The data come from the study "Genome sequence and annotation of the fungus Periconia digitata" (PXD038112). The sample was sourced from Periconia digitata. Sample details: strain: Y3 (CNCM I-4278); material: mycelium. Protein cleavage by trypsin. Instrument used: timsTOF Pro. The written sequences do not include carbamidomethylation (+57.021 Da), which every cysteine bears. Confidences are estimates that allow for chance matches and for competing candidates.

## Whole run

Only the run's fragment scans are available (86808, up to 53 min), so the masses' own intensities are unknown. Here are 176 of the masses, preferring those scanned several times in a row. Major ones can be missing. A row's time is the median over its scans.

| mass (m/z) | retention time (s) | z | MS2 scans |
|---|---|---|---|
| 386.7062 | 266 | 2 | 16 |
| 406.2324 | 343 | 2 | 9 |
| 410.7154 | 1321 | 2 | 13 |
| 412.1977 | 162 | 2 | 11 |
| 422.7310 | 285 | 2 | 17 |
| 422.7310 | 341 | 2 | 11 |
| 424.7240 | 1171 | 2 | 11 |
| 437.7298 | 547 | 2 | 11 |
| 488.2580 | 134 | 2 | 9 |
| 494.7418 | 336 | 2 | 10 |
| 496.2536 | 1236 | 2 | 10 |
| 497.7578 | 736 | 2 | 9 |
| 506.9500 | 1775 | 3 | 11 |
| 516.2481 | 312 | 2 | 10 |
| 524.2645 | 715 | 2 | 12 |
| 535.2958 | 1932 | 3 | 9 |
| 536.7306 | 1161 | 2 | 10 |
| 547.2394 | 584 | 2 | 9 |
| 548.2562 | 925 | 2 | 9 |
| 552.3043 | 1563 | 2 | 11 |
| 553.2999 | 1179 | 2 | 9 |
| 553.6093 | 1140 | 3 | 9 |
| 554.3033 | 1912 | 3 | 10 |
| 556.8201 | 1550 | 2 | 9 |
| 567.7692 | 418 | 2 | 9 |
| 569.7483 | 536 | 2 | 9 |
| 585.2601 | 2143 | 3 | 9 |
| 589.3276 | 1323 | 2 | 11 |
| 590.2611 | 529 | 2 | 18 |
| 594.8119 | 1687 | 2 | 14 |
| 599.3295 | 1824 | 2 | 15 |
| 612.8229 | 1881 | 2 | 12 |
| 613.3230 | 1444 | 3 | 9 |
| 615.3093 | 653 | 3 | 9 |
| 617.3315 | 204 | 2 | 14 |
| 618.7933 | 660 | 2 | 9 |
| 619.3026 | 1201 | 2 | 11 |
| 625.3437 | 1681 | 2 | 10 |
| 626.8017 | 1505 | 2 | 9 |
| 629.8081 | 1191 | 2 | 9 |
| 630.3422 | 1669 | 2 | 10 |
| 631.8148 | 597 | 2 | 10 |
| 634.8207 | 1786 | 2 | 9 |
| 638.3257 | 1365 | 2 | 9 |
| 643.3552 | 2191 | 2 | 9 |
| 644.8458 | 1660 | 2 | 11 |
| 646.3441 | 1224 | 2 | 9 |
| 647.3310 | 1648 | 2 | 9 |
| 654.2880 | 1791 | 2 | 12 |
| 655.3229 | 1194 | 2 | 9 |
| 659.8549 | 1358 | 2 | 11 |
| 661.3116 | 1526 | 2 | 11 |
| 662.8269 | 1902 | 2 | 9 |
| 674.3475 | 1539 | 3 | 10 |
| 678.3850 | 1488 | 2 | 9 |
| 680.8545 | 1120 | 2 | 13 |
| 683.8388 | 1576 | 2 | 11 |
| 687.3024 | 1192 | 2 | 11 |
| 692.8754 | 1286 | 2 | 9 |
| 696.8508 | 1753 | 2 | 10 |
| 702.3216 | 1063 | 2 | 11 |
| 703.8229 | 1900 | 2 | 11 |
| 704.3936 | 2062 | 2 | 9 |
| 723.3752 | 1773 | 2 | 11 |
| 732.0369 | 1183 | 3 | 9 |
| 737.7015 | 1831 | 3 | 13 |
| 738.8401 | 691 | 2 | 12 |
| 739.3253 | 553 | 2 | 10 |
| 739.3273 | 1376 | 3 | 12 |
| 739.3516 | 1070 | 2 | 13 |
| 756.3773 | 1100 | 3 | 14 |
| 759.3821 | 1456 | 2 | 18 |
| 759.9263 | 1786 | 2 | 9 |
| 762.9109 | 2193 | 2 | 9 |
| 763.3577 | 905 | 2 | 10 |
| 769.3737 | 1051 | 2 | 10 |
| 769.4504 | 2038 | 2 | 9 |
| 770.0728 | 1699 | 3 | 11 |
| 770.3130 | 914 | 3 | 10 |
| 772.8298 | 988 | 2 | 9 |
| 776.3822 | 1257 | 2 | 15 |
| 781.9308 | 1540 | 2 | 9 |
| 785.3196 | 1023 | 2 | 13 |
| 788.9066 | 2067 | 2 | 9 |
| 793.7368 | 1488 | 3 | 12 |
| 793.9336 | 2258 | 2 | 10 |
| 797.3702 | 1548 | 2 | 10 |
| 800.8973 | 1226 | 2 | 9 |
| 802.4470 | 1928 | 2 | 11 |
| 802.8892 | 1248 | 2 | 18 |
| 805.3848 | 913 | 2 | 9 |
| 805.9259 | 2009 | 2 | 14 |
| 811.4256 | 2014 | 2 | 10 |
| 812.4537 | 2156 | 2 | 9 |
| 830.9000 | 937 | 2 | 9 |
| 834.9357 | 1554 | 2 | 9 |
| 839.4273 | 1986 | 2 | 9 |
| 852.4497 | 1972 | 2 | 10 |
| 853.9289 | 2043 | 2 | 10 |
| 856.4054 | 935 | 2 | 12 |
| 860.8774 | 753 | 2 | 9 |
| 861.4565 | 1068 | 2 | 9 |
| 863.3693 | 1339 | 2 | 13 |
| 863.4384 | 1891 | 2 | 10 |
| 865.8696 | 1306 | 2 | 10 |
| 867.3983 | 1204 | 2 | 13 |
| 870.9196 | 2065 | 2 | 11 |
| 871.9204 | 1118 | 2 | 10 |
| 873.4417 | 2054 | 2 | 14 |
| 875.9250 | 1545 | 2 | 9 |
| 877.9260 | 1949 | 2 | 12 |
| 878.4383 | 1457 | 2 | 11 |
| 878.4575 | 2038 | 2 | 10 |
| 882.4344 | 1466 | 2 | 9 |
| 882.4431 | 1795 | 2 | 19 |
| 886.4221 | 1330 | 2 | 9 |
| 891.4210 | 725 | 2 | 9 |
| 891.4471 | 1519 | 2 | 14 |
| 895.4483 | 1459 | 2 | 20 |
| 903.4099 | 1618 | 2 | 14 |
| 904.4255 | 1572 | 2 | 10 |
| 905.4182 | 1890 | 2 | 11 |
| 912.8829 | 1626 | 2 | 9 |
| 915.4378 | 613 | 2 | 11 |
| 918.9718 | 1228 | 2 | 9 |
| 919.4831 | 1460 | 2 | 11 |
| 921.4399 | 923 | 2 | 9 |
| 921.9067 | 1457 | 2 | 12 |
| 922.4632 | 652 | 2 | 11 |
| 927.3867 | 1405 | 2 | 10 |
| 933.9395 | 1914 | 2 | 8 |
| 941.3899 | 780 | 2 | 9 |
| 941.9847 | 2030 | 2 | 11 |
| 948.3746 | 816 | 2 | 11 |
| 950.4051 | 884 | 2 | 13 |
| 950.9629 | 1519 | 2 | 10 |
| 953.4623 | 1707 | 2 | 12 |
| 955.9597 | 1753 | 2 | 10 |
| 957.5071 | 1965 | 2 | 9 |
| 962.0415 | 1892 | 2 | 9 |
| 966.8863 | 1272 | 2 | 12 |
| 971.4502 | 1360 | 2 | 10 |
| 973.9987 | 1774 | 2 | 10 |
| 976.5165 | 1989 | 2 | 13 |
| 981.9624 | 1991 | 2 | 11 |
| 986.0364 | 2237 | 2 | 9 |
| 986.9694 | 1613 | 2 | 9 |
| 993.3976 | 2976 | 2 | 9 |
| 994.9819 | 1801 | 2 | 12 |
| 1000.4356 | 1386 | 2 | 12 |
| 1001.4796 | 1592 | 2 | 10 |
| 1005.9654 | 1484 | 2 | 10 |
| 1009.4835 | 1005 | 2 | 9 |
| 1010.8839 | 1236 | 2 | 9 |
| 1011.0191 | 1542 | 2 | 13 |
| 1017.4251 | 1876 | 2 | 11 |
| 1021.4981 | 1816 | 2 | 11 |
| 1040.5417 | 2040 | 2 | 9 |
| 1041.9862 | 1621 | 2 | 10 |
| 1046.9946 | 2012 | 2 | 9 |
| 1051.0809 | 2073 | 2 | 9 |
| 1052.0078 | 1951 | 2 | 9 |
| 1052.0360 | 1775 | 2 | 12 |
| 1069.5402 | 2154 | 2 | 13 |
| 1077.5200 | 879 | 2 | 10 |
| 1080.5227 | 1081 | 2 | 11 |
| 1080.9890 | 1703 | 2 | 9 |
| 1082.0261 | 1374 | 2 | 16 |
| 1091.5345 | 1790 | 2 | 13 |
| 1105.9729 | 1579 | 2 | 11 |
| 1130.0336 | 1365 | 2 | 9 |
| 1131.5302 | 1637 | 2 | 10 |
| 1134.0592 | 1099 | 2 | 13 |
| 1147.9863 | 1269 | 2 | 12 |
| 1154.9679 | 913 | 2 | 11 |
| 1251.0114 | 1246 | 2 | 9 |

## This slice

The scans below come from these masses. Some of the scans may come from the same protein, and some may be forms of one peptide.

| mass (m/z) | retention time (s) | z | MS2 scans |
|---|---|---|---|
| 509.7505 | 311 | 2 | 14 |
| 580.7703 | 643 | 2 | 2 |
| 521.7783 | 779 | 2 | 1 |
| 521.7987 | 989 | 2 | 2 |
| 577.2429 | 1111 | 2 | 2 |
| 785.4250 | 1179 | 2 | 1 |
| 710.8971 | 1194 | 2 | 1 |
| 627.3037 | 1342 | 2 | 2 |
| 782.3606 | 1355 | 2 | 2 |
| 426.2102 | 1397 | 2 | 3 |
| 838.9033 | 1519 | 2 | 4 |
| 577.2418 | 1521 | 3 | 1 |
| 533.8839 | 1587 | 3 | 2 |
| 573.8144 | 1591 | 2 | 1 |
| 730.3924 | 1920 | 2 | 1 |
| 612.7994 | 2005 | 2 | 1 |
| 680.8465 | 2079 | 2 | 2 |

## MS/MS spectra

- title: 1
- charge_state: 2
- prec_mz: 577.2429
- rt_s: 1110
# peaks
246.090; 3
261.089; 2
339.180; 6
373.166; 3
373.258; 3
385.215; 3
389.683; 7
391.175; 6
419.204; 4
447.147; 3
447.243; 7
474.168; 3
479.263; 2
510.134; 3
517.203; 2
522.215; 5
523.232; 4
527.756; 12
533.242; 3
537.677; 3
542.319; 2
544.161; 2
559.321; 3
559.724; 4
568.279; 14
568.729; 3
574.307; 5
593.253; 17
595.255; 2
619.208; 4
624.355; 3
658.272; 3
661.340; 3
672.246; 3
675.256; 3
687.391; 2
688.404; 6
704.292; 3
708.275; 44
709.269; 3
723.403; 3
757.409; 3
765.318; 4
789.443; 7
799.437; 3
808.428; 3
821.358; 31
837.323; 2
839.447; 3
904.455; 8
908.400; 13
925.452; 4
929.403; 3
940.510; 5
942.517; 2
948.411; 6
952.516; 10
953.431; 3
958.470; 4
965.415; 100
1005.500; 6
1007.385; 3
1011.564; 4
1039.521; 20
Peak labels:
391.175 → y3 +EDK
522.215 → y4 +M
593.253 → y5 +A
708.275 → y6 +D
821.358 → y7 +I
908.400 → y8 +S
965.415 → y9 +G
246.090 → b3 +GMG
1007.385 → b10
373.166 → y3-H2O
948.411 → y9-NH3
568.729 → prec-NH3++
261.089 → internal-ME
447.147 → internal-DAME
First choice: GMGSIDAMEDK (prob. 99%)

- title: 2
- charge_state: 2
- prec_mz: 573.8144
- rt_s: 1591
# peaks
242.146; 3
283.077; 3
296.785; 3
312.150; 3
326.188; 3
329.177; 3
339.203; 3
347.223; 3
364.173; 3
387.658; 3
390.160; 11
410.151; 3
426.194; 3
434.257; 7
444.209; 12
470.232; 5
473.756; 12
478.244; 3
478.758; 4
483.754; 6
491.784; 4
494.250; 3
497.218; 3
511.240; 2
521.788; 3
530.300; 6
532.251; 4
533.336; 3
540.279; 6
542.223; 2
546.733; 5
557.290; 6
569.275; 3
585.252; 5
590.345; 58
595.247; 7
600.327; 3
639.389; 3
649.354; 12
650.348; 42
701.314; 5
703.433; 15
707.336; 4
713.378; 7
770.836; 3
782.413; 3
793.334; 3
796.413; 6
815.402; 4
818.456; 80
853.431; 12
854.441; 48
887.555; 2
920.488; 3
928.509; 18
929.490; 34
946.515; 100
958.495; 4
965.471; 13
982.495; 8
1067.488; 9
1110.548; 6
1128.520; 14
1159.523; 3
Peak labels:
347.223 → y3 +SLK
434.257 → y4 +S
533.336 → y5 +V
590.345 → y6 +G
703.433 → y7 +I
818.456 → y8 +D
946.515 → y9 +Q
473.756 → y9++
530.300 → y10++ +L
329.177 → b3 +SLQ
444.209 → b4 +D
557.290 → b5 +I
713.378 → b7 +GV
928.509 → y9-H2O
929.490 → y9-NH3
521.788 → y10-NH3++
312.150 → b3-NH3
426.194 → b4-H2O
782.413 → b8-H2O
982.495 → b10-H2O
242.146 → internal-LQ
First choice: SLQDIGVSSLK (prob. 99%)

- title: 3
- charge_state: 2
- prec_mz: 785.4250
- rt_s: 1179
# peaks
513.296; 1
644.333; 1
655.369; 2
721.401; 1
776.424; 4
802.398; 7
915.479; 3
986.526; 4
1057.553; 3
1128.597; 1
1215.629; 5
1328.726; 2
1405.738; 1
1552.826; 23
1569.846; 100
Peak labels:
644.333 → y5
802.398 → y7 +GT
915.479 → y8 +I
986.526 → y9 +A
1057.553 → y10 +A
1128.597 → y11 +A
1215.629 → y12 +S
1328.726 → y13 +I
721.401 → y14++ +L
513.296 → b5
655.369 → b7 +AA
1405.738 → b14-H2O
776.424 → prec-H2O++
1569.846 → prec
First choice: QLISAAAIGTRPEDK (prob. 99%)

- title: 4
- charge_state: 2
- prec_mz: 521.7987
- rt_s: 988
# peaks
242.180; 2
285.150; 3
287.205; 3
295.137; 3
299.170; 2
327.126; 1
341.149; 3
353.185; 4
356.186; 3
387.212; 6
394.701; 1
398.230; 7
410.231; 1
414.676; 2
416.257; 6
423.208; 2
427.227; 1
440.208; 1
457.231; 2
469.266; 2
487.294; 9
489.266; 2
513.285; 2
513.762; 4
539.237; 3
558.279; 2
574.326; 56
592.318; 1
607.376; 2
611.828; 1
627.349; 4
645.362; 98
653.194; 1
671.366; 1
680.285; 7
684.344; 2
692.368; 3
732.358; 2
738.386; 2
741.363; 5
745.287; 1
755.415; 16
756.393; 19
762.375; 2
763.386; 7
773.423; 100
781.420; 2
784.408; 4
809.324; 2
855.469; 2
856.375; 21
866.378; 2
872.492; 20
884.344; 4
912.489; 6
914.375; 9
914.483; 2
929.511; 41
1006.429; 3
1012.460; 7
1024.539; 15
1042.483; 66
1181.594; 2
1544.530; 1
Peak labels:
416.257 → y3 +LQR
487.294 → y4 +A
574.326 → y5 +S
645.362 → y6 +A
773.423 → y7 +Q
387.212 → y7++
872.492 → y8 +V
929.511 → y9 +G
398.230 → b4
469.266 → b5 +A
627.349 → b7 +SA
755.415 → y7-H2O
756.393 → y7-NH3
855.469 → y8-NH3
912.489 → y9-NH3
242.180 → a3
513.285 → prec-NH3++
299.170 → internal-VQA
First choice: LGVQASALQR (prob. 99%)

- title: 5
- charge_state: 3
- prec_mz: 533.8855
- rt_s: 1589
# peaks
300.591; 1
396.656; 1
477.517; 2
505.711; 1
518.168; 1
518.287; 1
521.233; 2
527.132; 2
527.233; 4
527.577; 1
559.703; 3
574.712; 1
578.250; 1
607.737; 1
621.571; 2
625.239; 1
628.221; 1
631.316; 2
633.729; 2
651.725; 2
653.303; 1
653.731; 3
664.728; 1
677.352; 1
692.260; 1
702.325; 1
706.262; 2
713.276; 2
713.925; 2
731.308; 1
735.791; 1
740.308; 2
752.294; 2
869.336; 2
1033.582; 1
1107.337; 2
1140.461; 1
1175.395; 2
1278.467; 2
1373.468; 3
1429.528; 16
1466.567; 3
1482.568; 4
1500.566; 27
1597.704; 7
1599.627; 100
Peak labels: no ion series assigned
First choice: no reliable match

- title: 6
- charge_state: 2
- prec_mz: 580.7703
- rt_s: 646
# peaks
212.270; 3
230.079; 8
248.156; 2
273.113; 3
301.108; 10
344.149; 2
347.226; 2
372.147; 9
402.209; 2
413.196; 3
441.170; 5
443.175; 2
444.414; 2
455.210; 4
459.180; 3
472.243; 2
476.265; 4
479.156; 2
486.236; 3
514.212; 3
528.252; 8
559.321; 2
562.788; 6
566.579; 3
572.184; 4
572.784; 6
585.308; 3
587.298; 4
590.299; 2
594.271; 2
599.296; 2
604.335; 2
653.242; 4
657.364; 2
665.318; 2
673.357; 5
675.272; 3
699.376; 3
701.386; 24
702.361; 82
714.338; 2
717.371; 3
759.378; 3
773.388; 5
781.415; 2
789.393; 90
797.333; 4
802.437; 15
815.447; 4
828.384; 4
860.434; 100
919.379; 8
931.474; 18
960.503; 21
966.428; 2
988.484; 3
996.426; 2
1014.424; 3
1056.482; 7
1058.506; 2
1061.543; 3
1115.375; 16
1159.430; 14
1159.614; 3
Peak labels:
248.156 → y2 +TK
347.226 → y3 +V
476.265 → y4 +E
702.361 → y6 +PE
789.393 → y7 +S
860.434 → y8 +A
931.474 → y9 +A
988.484 → y10 +G
230.079 → b3 +DGG
301.108 → b4 +A
372.147 → b5 +A
459.180 → b6 +S
1014.424 → b11
587.298 → y5-H2O
486.236 → y10-NH3++
441.170 → b6-H2O
996.426 → b11-H2O
443.175 → internal-SPEE
455.210 → internal-PEEV
First choice: DGGAASPEEVTK (prob. 99%)

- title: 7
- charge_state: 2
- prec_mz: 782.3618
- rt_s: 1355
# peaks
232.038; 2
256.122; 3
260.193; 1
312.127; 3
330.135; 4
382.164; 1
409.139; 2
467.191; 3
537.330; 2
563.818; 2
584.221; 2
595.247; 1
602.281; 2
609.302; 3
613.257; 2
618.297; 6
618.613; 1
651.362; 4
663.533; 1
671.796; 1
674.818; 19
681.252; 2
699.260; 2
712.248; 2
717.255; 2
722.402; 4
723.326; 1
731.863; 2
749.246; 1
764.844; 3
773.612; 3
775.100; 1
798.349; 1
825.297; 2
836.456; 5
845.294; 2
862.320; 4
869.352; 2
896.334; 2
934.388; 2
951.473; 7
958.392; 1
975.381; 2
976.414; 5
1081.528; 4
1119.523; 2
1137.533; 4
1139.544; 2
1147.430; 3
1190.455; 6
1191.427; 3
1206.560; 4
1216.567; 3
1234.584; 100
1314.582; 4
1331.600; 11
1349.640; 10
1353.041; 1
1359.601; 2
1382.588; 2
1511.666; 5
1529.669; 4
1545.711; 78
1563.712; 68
Peak labels:
260.193 → y2 +LK
651.362 → y5 +DYL
722.402 → y6 +A
836.456 → y7 +N
951.473 → y8 +D
1137.533 → y10 +GE
1234.584 → y11 +P
674.818 → y12++ +N
330.135 → b3 +QSN
613.257 → b6 +PGE
1191.427 → b11
1119.523 → y10-H2O
1216.567 → y11-H2O
1331.600 → y12-NH3
312.127 → b3-H2O
467.191 → b5-NH3
595.247 → b6-H2O
825.297 → b8-NH3
896.334 → b9-NH3
1563.712 → prec
First choice: QSNPGEDNADYLLK (prob. 99%)

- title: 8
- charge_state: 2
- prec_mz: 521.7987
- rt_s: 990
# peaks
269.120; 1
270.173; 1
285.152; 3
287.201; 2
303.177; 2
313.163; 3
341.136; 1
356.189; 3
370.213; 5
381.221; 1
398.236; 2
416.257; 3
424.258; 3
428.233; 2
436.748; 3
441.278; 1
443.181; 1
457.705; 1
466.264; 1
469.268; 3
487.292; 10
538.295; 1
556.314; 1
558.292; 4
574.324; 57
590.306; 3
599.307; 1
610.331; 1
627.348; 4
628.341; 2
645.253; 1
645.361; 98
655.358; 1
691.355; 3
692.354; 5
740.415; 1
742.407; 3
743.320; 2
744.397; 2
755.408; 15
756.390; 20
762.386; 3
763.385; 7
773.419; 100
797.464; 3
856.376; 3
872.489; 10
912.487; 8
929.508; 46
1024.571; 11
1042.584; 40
Same precursor as scan 4 and at about the same time. Recurring here: that scan's b7, y3, y4, y5, y6, y7, y8 and y9.
Peak labels:
303.177 → y2 +QR
416.257 → y3 +L
487.292 → y4 +A
574.324 → y5 +S
645.361 → y6 +A
773.419 → y7 +Q
872.489 → y8 +V
436.748 → y8++
929.508 → y9 +G
398.236 → b4
469.268 → b5 +A
627.348 → b7 +SA
740.415 → b8 +L
628.341 → y6-NH3
755.408 → y7-H2O
756.390 → y7-NH3
428.233 → y8-NH3++
912.487 → y9-NH3
538.295 → b6-H2O
441.278 → a5
1042.584 → prec
285.152 → internal-GVQ
356.189 → internal-GVQA
First choice: LGVQASALQR (prob. 99%)

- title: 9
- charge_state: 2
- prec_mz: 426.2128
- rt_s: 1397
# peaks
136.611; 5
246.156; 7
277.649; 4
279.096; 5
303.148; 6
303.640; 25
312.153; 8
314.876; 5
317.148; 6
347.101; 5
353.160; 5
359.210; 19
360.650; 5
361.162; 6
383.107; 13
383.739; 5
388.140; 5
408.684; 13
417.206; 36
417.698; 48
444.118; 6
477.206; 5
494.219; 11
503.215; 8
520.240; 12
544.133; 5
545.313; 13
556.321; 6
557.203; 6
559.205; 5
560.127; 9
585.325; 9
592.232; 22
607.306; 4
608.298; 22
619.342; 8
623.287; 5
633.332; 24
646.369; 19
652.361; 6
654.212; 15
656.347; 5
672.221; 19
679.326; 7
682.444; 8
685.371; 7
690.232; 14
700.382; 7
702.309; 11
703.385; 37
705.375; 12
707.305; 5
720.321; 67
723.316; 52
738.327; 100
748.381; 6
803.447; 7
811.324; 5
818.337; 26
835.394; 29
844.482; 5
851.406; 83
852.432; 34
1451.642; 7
Peak labels: no ion series assigned
First choice: unknown

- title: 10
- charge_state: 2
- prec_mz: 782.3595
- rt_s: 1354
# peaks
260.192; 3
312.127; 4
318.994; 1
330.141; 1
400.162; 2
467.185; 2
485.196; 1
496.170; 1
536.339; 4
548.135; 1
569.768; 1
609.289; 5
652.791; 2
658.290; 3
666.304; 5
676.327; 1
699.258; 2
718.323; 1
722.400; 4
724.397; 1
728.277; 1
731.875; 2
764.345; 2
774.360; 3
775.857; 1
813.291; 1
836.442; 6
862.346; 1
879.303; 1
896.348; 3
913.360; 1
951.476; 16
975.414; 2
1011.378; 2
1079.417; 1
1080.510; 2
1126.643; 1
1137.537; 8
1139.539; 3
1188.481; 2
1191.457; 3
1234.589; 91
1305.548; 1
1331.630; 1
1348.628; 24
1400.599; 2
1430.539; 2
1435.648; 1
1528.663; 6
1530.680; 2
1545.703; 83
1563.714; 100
The same precursor as scan 7 and at about the same time. The peaks in common include scan 7's b3, y2, y6, y7, y8, y10 and y11.
Peak labels:
260.192 → y2 +LK
536.339 → y4 +YL
722.400 → y6 +AD
836.442 → y7 +N
951.476 → y8 +D
1080.510 → y9 +E
1137.537 → y10 +G
1234.589 → y11 +P
1348.628 → y12 +N
1435.648 → y13 +S
718.323 → y13++
330.141 → b3 +QSN
728.277 → b7
913.360 → b9 +NA
1191.457 → b11 +DY
609.289 → y11-NH3++
1331.630 → y12-NH3
666.304 → y12-NH3++
312.127 → b3-H2O
467.185 → b5-NH3
896.348 → b9-NH3
1011.378 → b10-NH3
1400.599 → b13-NH3
1563.714 → prec
First choice: QSNPGEDNADYLLK (prob. 99%)

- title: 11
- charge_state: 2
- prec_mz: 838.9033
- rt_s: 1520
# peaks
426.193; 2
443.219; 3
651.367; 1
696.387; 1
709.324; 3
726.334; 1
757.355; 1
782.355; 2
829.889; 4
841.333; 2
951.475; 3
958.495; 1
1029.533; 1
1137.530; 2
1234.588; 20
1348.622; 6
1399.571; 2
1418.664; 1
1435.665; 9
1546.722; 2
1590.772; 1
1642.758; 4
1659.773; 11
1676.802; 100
Relative to scan 7, this peptide measures about 113.08 Da heavier. The peaks in common include that scan's y5, y8, y10 and y11. Shifted by that mass: scan 7's b3 to 443.219 (b4 here), b6 to 726.334 (b7 here).
Peak labels:
651.367 → y5
951.475 → y8 +DNA
1137.530 → y10 +GE
1234.588 → y11 +P
1348.622 → y12 +N
1435.665 → y13 +S
782.355 → y14++ +Q
443.219 → b4
726.334 → b7 +PGE
1418.664 → y13-NH3
1546.722 → y14-NH3
426.193 → b4-NH3
709.324 → b7-NH3
1399.571 → b13-H2O
829.889 → prec-H2O++
1676.802 → prec
First choice: LQSNPGEDNADYLLK (prob. 99%)

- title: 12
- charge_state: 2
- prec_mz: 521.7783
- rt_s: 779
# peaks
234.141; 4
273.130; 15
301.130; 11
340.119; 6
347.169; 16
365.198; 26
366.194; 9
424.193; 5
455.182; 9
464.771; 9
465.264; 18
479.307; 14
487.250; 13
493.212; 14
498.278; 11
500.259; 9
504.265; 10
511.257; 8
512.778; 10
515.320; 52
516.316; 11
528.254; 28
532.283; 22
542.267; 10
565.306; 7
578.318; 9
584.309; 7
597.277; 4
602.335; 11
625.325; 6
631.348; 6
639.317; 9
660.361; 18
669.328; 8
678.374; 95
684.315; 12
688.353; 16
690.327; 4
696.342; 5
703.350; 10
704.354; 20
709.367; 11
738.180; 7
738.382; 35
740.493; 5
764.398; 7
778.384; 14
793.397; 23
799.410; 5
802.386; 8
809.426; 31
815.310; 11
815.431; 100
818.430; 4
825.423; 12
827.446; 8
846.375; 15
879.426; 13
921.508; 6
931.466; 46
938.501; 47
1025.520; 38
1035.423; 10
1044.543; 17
Peak labels:
234.141 → y2 +SK
515.320 → y5 +PLA
678.374 → y6 +Y
815.431 → y7 +H
464.771 → y8++ +L
365.198 → b3 +NLH
528.254 → b4 +Y
738.382 → b6 +PL
809.426 → b7 +A
660.361 → y6-H2O
879.426 → b8-NH3
500.259 → a4
512.778 → prec-H2O++
First choice: NLHYPLASK (prob. 99%)

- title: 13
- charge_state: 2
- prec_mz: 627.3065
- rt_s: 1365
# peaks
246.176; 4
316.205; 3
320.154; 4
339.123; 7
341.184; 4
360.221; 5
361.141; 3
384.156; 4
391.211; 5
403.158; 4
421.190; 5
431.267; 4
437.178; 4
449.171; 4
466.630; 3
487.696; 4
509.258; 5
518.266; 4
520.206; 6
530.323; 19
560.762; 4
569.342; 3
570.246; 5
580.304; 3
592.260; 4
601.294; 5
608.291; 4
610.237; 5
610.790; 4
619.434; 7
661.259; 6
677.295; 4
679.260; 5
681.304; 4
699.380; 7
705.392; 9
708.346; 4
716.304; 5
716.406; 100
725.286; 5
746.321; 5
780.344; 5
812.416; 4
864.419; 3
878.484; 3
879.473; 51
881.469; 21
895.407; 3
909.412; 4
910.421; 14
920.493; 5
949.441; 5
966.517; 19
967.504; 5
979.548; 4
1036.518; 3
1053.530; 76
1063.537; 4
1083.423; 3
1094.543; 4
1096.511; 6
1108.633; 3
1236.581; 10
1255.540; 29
Peak labels:
360.221 → y3 +NVK
431.267 → y4 +A
530.323 → y5 +V
716.406 → y6 +W
879.473 → y7 +Y
966.517 → y8 +S
1053.530 → y9 +S
699.380 → y6-NH3
1036.518 → y9-NH3
518.266 → y9-H2O++
520.206 → b5-H2O
437.178 → internal-SYW
First choice: AESSYWVANVK (prob. 99%)

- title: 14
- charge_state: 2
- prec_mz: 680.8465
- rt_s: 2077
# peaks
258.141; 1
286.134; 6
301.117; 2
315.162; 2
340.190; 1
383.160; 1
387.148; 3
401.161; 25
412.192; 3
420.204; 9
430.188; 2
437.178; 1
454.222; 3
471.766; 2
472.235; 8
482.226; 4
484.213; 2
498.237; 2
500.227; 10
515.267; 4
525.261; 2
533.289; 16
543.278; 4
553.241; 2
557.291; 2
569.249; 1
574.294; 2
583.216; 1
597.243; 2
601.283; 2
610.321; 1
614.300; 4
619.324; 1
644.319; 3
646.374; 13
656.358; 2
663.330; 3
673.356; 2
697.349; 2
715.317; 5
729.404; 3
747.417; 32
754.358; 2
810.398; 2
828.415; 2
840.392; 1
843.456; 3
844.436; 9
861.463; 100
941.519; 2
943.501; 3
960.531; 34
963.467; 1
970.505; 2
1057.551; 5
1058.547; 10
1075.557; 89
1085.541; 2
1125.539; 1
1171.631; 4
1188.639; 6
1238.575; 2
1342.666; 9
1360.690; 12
Peak labels:
420.204 → y4
533.289 → y5 +I
646.374 → y6 +L
747.417 → y7 +T
861.463 → y8 +N
960.531 → y9 +V
1075.557 → y10 +D
1188.639 → y11 +I
286.134 → b3 +DGI
401.161 → b4 +D
500.227 → b5 +V
715.317 → b7 +NT
828.415 → b8 +L
729.404 → y7-H2O
843.456 → y8-H2O
844.436 → y8-NH3
943.501 → y9-NH3
471.766 → y9-H2O++
1057.551 → y10-H2O
1058.547 → y10-NH3
1171.631 → y11-NH3
383.160 → b4-H2O
482.226 → b5-H2O
597.243 → b6-NH3
810.398 → b8-H2O
1125.539 → b11-H2O
258.141 → a3
472.235 → a5
1360.690 → prec
315.162 → internal-VNT
430.188 → internal-DVNT
First choice: DGIDVNTLIDSAK (prob. 99%)

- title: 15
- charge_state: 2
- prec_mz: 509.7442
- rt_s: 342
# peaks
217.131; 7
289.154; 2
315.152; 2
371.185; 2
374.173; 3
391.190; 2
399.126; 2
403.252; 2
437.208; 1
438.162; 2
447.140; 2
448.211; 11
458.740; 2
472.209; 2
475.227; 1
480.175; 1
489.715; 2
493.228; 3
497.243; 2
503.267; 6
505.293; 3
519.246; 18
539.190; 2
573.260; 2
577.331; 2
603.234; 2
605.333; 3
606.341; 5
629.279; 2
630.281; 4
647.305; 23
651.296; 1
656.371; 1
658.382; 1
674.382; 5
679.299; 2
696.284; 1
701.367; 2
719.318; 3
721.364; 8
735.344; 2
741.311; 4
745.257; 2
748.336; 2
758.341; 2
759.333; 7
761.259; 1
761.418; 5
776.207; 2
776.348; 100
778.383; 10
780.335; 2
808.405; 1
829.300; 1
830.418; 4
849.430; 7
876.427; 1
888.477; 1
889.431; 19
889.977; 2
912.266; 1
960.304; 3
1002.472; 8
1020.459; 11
Peak labels:
391.190 → y3 +ESR
519.246 → y4 +Q
647.305 → y5 +Q
776.348 → y6 +E
889.431 → y7 +L
630.281 → y5-NH3
315.152 → y5-H2O++
758.341 → y6-H2O
First choice: ELEQQESR (prob. 90%)

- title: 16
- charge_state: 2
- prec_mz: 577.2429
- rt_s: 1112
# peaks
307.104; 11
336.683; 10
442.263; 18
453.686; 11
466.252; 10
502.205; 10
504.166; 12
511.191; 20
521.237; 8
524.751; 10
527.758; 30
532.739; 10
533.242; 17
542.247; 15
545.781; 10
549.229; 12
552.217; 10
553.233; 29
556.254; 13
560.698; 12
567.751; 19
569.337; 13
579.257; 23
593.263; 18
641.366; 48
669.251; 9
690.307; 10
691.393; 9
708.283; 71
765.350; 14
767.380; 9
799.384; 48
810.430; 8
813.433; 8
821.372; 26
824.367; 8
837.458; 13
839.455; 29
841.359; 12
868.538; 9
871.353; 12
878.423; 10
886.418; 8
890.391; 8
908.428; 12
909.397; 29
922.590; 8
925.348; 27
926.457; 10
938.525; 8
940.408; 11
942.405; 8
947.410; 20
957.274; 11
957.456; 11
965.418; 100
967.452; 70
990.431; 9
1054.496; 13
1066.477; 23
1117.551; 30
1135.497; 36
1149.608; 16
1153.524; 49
The same precursor as scan 1 and at about the same time. The peaks in common include that scan's y5, y6, y7 and y9.
Peak labels:
593.263 → y5
708.283 → y6 +D
821.372 → y7 +I
965.418 → y9 +GS
890.391 → y8-H2O
947.410 → y9-H2O
First choice: GMGSIDAMEDK (prob. 90%)

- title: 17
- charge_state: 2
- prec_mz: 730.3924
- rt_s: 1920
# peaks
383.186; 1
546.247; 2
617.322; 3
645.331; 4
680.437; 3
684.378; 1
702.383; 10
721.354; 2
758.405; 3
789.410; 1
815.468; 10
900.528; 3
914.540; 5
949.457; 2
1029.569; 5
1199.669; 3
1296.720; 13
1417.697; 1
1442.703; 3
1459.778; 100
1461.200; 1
Peak labels:
702.383 → y7
815.468 → y8 +I
914.540 → y9 +V
1029.569 → y10 +D
1199.669 → y12 +GL
1296.720 → y13 +P
546.247 → b5
645.331 → b6 +V
758.405 → b7 +I
684.378 → y7-H2O
617.322 → a6
1459.778 → prec
First choice: YPGLDVIGGNVVTR (prob. 90%)

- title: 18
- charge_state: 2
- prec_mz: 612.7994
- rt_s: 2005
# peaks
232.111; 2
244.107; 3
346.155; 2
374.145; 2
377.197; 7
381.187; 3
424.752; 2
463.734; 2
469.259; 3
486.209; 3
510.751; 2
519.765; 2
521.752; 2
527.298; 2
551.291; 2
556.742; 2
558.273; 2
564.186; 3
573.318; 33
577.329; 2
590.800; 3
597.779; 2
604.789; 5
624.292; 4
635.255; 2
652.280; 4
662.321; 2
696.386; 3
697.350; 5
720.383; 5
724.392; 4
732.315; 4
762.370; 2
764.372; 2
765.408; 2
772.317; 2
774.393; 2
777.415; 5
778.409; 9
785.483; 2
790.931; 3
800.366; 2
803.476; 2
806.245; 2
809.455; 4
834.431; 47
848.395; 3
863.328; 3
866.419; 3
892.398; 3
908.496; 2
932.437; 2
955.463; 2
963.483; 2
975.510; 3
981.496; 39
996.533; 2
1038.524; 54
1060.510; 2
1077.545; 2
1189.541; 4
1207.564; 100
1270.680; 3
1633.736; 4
Peak labels:
377.197 → y3 +TEK
573.318 → y5 +PV
720.383 → y6 +F
777.415 → y7 +G
834.431 → y8 +G
981.496 → y9 +F
1038.524 → y10 +G
519.765 → y10++
244.107 → b2 +WG
652.280 → b6
848.395 → b8 +PV
963.483 → y9-H2O
510.751 → y10-H2O++
624.292 → a6
First choice: WGFGGFPVTEK (prob. 99%)

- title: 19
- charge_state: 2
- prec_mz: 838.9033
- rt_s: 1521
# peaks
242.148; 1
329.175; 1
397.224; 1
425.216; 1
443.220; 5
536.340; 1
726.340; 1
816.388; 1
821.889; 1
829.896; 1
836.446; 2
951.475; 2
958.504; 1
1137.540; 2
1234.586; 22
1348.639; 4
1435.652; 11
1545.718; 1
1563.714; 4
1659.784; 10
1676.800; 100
The same precursor as scan 11 and at about the same time. Shared peaks include scan 11's b4, b7, y8, y10, y11, y12 and y13.
Peak labels:
536.340 → y4
836.446 → y7 +NAD
951.475 → y8 +D
1137.540 → y10 +GE
1234.586 → y11 +P
1348.639 → y12 +N
1435.652 → y13 +S
1563.714 → y14 +Q
242.148 → b2 +LQ
329.175 → b3 +S
443.220 → b4 +N
726.340 → b7 +PGE
1545.718 → y14-H2O
425.216 → b4-H2O
829.896 → prec-H2O++
1676.800 → prec
First choice: LQSNPGEDNADYLLK (prob. 99%)

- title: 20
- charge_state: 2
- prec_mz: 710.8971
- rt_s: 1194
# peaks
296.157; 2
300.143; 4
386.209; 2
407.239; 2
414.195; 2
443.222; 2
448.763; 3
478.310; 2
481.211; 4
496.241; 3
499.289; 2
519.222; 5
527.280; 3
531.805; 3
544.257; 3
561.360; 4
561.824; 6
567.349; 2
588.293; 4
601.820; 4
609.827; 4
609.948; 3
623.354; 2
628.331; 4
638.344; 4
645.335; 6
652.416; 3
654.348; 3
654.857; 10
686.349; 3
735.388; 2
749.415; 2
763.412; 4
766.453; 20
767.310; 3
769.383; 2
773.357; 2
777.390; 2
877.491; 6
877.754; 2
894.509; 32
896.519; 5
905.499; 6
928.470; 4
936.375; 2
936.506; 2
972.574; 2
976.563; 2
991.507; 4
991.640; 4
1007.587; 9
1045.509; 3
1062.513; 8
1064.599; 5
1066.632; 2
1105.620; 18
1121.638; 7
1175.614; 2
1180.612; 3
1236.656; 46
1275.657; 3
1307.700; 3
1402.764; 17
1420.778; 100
Peak labels:
652.416 → y6
766.453 → y7 +N
894.509 → y8 +Q
1007.587 → y9 +I
1064.599 → y10 +G
1121.638 → y11 +G
1236.656 → y12 +D
1307.700 → y13 +A
654.348 → y13++
414.195 → b5
527.280 → b6 +I
769.383 → b8 +QN
1062.513 → b11 +VGH
1175.614 → b12 +I
478.310 → y4-H2O
749.415 → y7-NH3
877.491 → y8-NH3
609.827 → y12-H2O++
1045.509 → b11-NH3
1420.778 → prec
407.239 → internal-VGHI
First choice: IADGGIQNVGHIVK (prob. 99%)

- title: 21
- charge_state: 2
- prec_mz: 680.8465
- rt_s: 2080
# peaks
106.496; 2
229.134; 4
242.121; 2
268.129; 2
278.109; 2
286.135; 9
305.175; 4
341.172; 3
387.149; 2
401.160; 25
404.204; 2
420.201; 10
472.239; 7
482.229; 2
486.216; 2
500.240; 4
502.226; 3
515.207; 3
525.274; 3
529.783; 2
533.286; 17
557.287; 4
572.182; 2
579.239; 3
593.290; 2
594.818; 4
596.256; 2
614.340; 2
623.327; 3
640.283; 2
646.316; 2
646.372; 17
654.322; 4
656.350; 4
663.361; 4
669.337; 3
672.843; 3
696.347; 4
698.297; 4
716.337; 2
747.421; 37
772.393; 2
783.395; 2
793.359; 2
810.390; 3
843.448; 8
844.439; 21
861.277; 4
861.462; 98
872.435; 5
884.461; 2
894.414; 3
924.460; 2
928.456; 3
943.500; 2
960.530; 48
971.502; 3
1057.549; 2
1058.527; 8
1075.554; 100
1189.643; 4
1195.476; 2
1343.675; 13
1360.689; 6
The same precursor as scan 14 and at about the same time. The peaks in common include scan 14's b5, y4, y5, y6, y7, y8, y9 and y10.
Peak labels:
305.175 → y3 +SAK
420.201 → y4 +D
533.286 → y5 +I
646.372 → y6 +L
747.421 → y7 +T
861.462 → y8 +N
960.530 → y9 +V
1075.554 → y10 +D
594.818 → y11++ +I
623.327 → y12++ +G
286.135 → b3 +DGI
401.160 → b4 +D
500.240 → b5 +V
843.448 → y8-H2O
844.439 → y8-NH3
943.500 → y9-NH3
1057.549 → y10-H2O
1058.527 → y10-NH3
614.340 → y12-H2O++
268.129 → b3-H2O
482.229 → b5-H2O
596.256 → b6-H2O
698.297 → b7-NH3
810.390 → b8-H2O
924.460 → b9-NH3
1360.689 → prec
First choice: DGIDVNTLIDSAK (prob. 99%)

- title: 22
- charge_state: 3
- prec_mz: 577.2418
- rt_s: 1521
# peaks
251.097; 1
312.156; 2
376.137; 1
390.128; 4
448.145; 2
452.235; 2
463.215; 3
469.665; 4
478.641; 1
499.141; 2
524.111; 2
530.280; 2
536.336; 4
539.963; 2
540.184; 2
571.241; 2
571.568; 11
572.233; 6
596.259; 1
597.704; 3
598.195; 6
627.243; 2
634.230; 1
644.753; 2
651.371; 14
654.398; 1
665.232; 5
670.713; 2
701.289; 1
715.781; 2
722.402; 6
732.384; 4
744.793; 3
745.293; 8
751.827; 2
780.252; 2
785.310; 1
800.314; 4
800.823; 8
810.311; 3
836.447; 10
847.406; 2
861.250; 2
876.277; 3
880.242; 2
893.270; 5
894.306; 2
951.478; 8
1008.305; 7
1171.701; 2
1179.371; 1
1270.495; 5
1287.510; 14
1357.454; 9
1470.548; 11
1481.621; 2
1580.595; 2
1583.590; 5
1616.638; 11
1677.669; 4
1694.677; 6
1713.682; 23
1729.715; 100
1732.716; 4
Against scan 11, the neutral mass is about 52.91 Da heavier. Shared peaks include that scan's y5 and y8. Shifted by that mass: scan 11's y11 to 1287.510.
Peak labels:
536.336 → y4
651.371 → y5 +D
722.402 → y6 +A
836.447 → y7 +N
951.478 → y8 +D
1287.510 → y11 +PGE(fe)
701.289 → y12++ +N
744.793 → y13++ +S
1616.638 → y14 +Q
1008.305 → b9
1357.454 → b12 +ADY
1470.548 → b13 +L
1583.590 → b14 +L
1270.495 → y11-NH3
800.314 → y14-NH3++
312.156 → b3-NH3
876.277 → b8-H2O
571.241 → prec-H2O+++
571.568 → prec-NH3+++
1729.715 → prec
463.215 → internal-ADYL
First choice: LQSNPGEDNADYLLK, carrying an iron(III) ion in place of three protons (+52.911 Da) at an undetermined site (prob. 90%)

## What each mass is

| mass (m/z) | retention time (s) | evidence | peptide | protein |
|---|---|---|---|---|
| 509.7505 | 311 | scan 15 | ELEQQESR | Tubulin-specific chaperone A (A0A9W4XNW0) |
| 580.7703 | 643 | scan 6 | DGGAASPEEVTK | Tubulin-specific chaperone A (A0A9W4XNW0) |
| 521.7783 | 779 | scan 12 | NLHYPLASK | Inosine-5'-monophosphate dehydrogenase (A0A9W4XVQ2) |
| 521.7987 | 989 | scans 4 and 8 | LGVQASALQR | Tubulin-specific chaperone A (A0A9W4XNW0) |
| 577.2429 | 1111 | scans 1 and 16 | GMGSIDAMEDK | Inosine-5'-monophosphate dehydrogenase (A0A9W4XVQ2) |
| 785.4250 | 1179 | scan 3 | QLISAAAIGTRPEDK | Inosine-5'-monophosphate dehydrogenase (A0A9W4XVQ2) |
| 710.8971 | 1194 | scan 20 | IADGGIQNVGHIVK | Inosine-5'-monophosphate dehydrogenase (A0A9W4XVQ2) |
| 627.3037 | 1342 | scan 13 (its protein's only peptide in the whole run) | AESSYWVANVK | Rhamnogalacturonase A/B/Epimerase-like pectate lyase domain-containing protein (A0A9W4UJA6) (rests on one peptide) |
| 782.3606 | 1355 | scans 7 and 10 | QSNPGEDNADYLLK | Tubulin-specific chaperone A (A0A9W4XNW0) |
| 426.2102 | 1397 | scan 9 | unlabelled | - |
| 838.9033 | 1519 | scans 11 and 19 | LQSNPGEDNADYLLK | Tubulin-specific chaperone A (A0A9W4XNW0) |
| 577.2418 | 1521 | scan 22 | LQSNPGEDNADYLLK and an iron(III) ion in place of three protons (+52.911 Da), position not fixed by the fragments | Tubulin-specific chaperone A (A0A9W4XNW0) |
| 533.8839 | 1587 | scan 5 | unlabelled | - |
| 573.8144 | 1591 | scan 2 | SLQDIGVSSLK | Inosine-5'-monophosphate dehydrogenase (A0A9W4XVQ2) |
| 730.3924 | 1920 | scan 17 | YPGLDVIGGNVVTR | Inosine-5'-monophosphate dehydrogenase (A0A9W4XVQ2) |
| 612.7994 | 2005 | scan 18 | WGFGGFPVTEK | Inosine-5'-monophosphate dehydrogenase (A0A9W4XVQ2) |
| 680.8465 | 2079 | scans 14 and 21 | DGIDVNTLIDSAK | Inosine-5'-monophosphate dehydrogenase (A0A9W4XVQ2) |

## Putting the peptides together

- Scans 1, 2, 3, 12, 14, 16, 17, 18, 20 and 21: 8 peptides of Inosine-5'-monophosphate dehydrogenase (PDIGIT_LOCUS7921, A0A9W4XVQ2). These scans cover residues 34-46, 157-167, 246-254, 260-274, 311-324, 379-392, 431-441 and 497-507 of its 545 residues.
- Scans 4, 6, 7, 8, 10, 11, 15, 19 and 22: 5 peptides of Tubulin-specific chaperone A (PDIGIT_LOCUS8440, A0A9W4XNW0). These scans cover residues 7-16, 27-34, 38-52 and 88-99 of its 115 residues.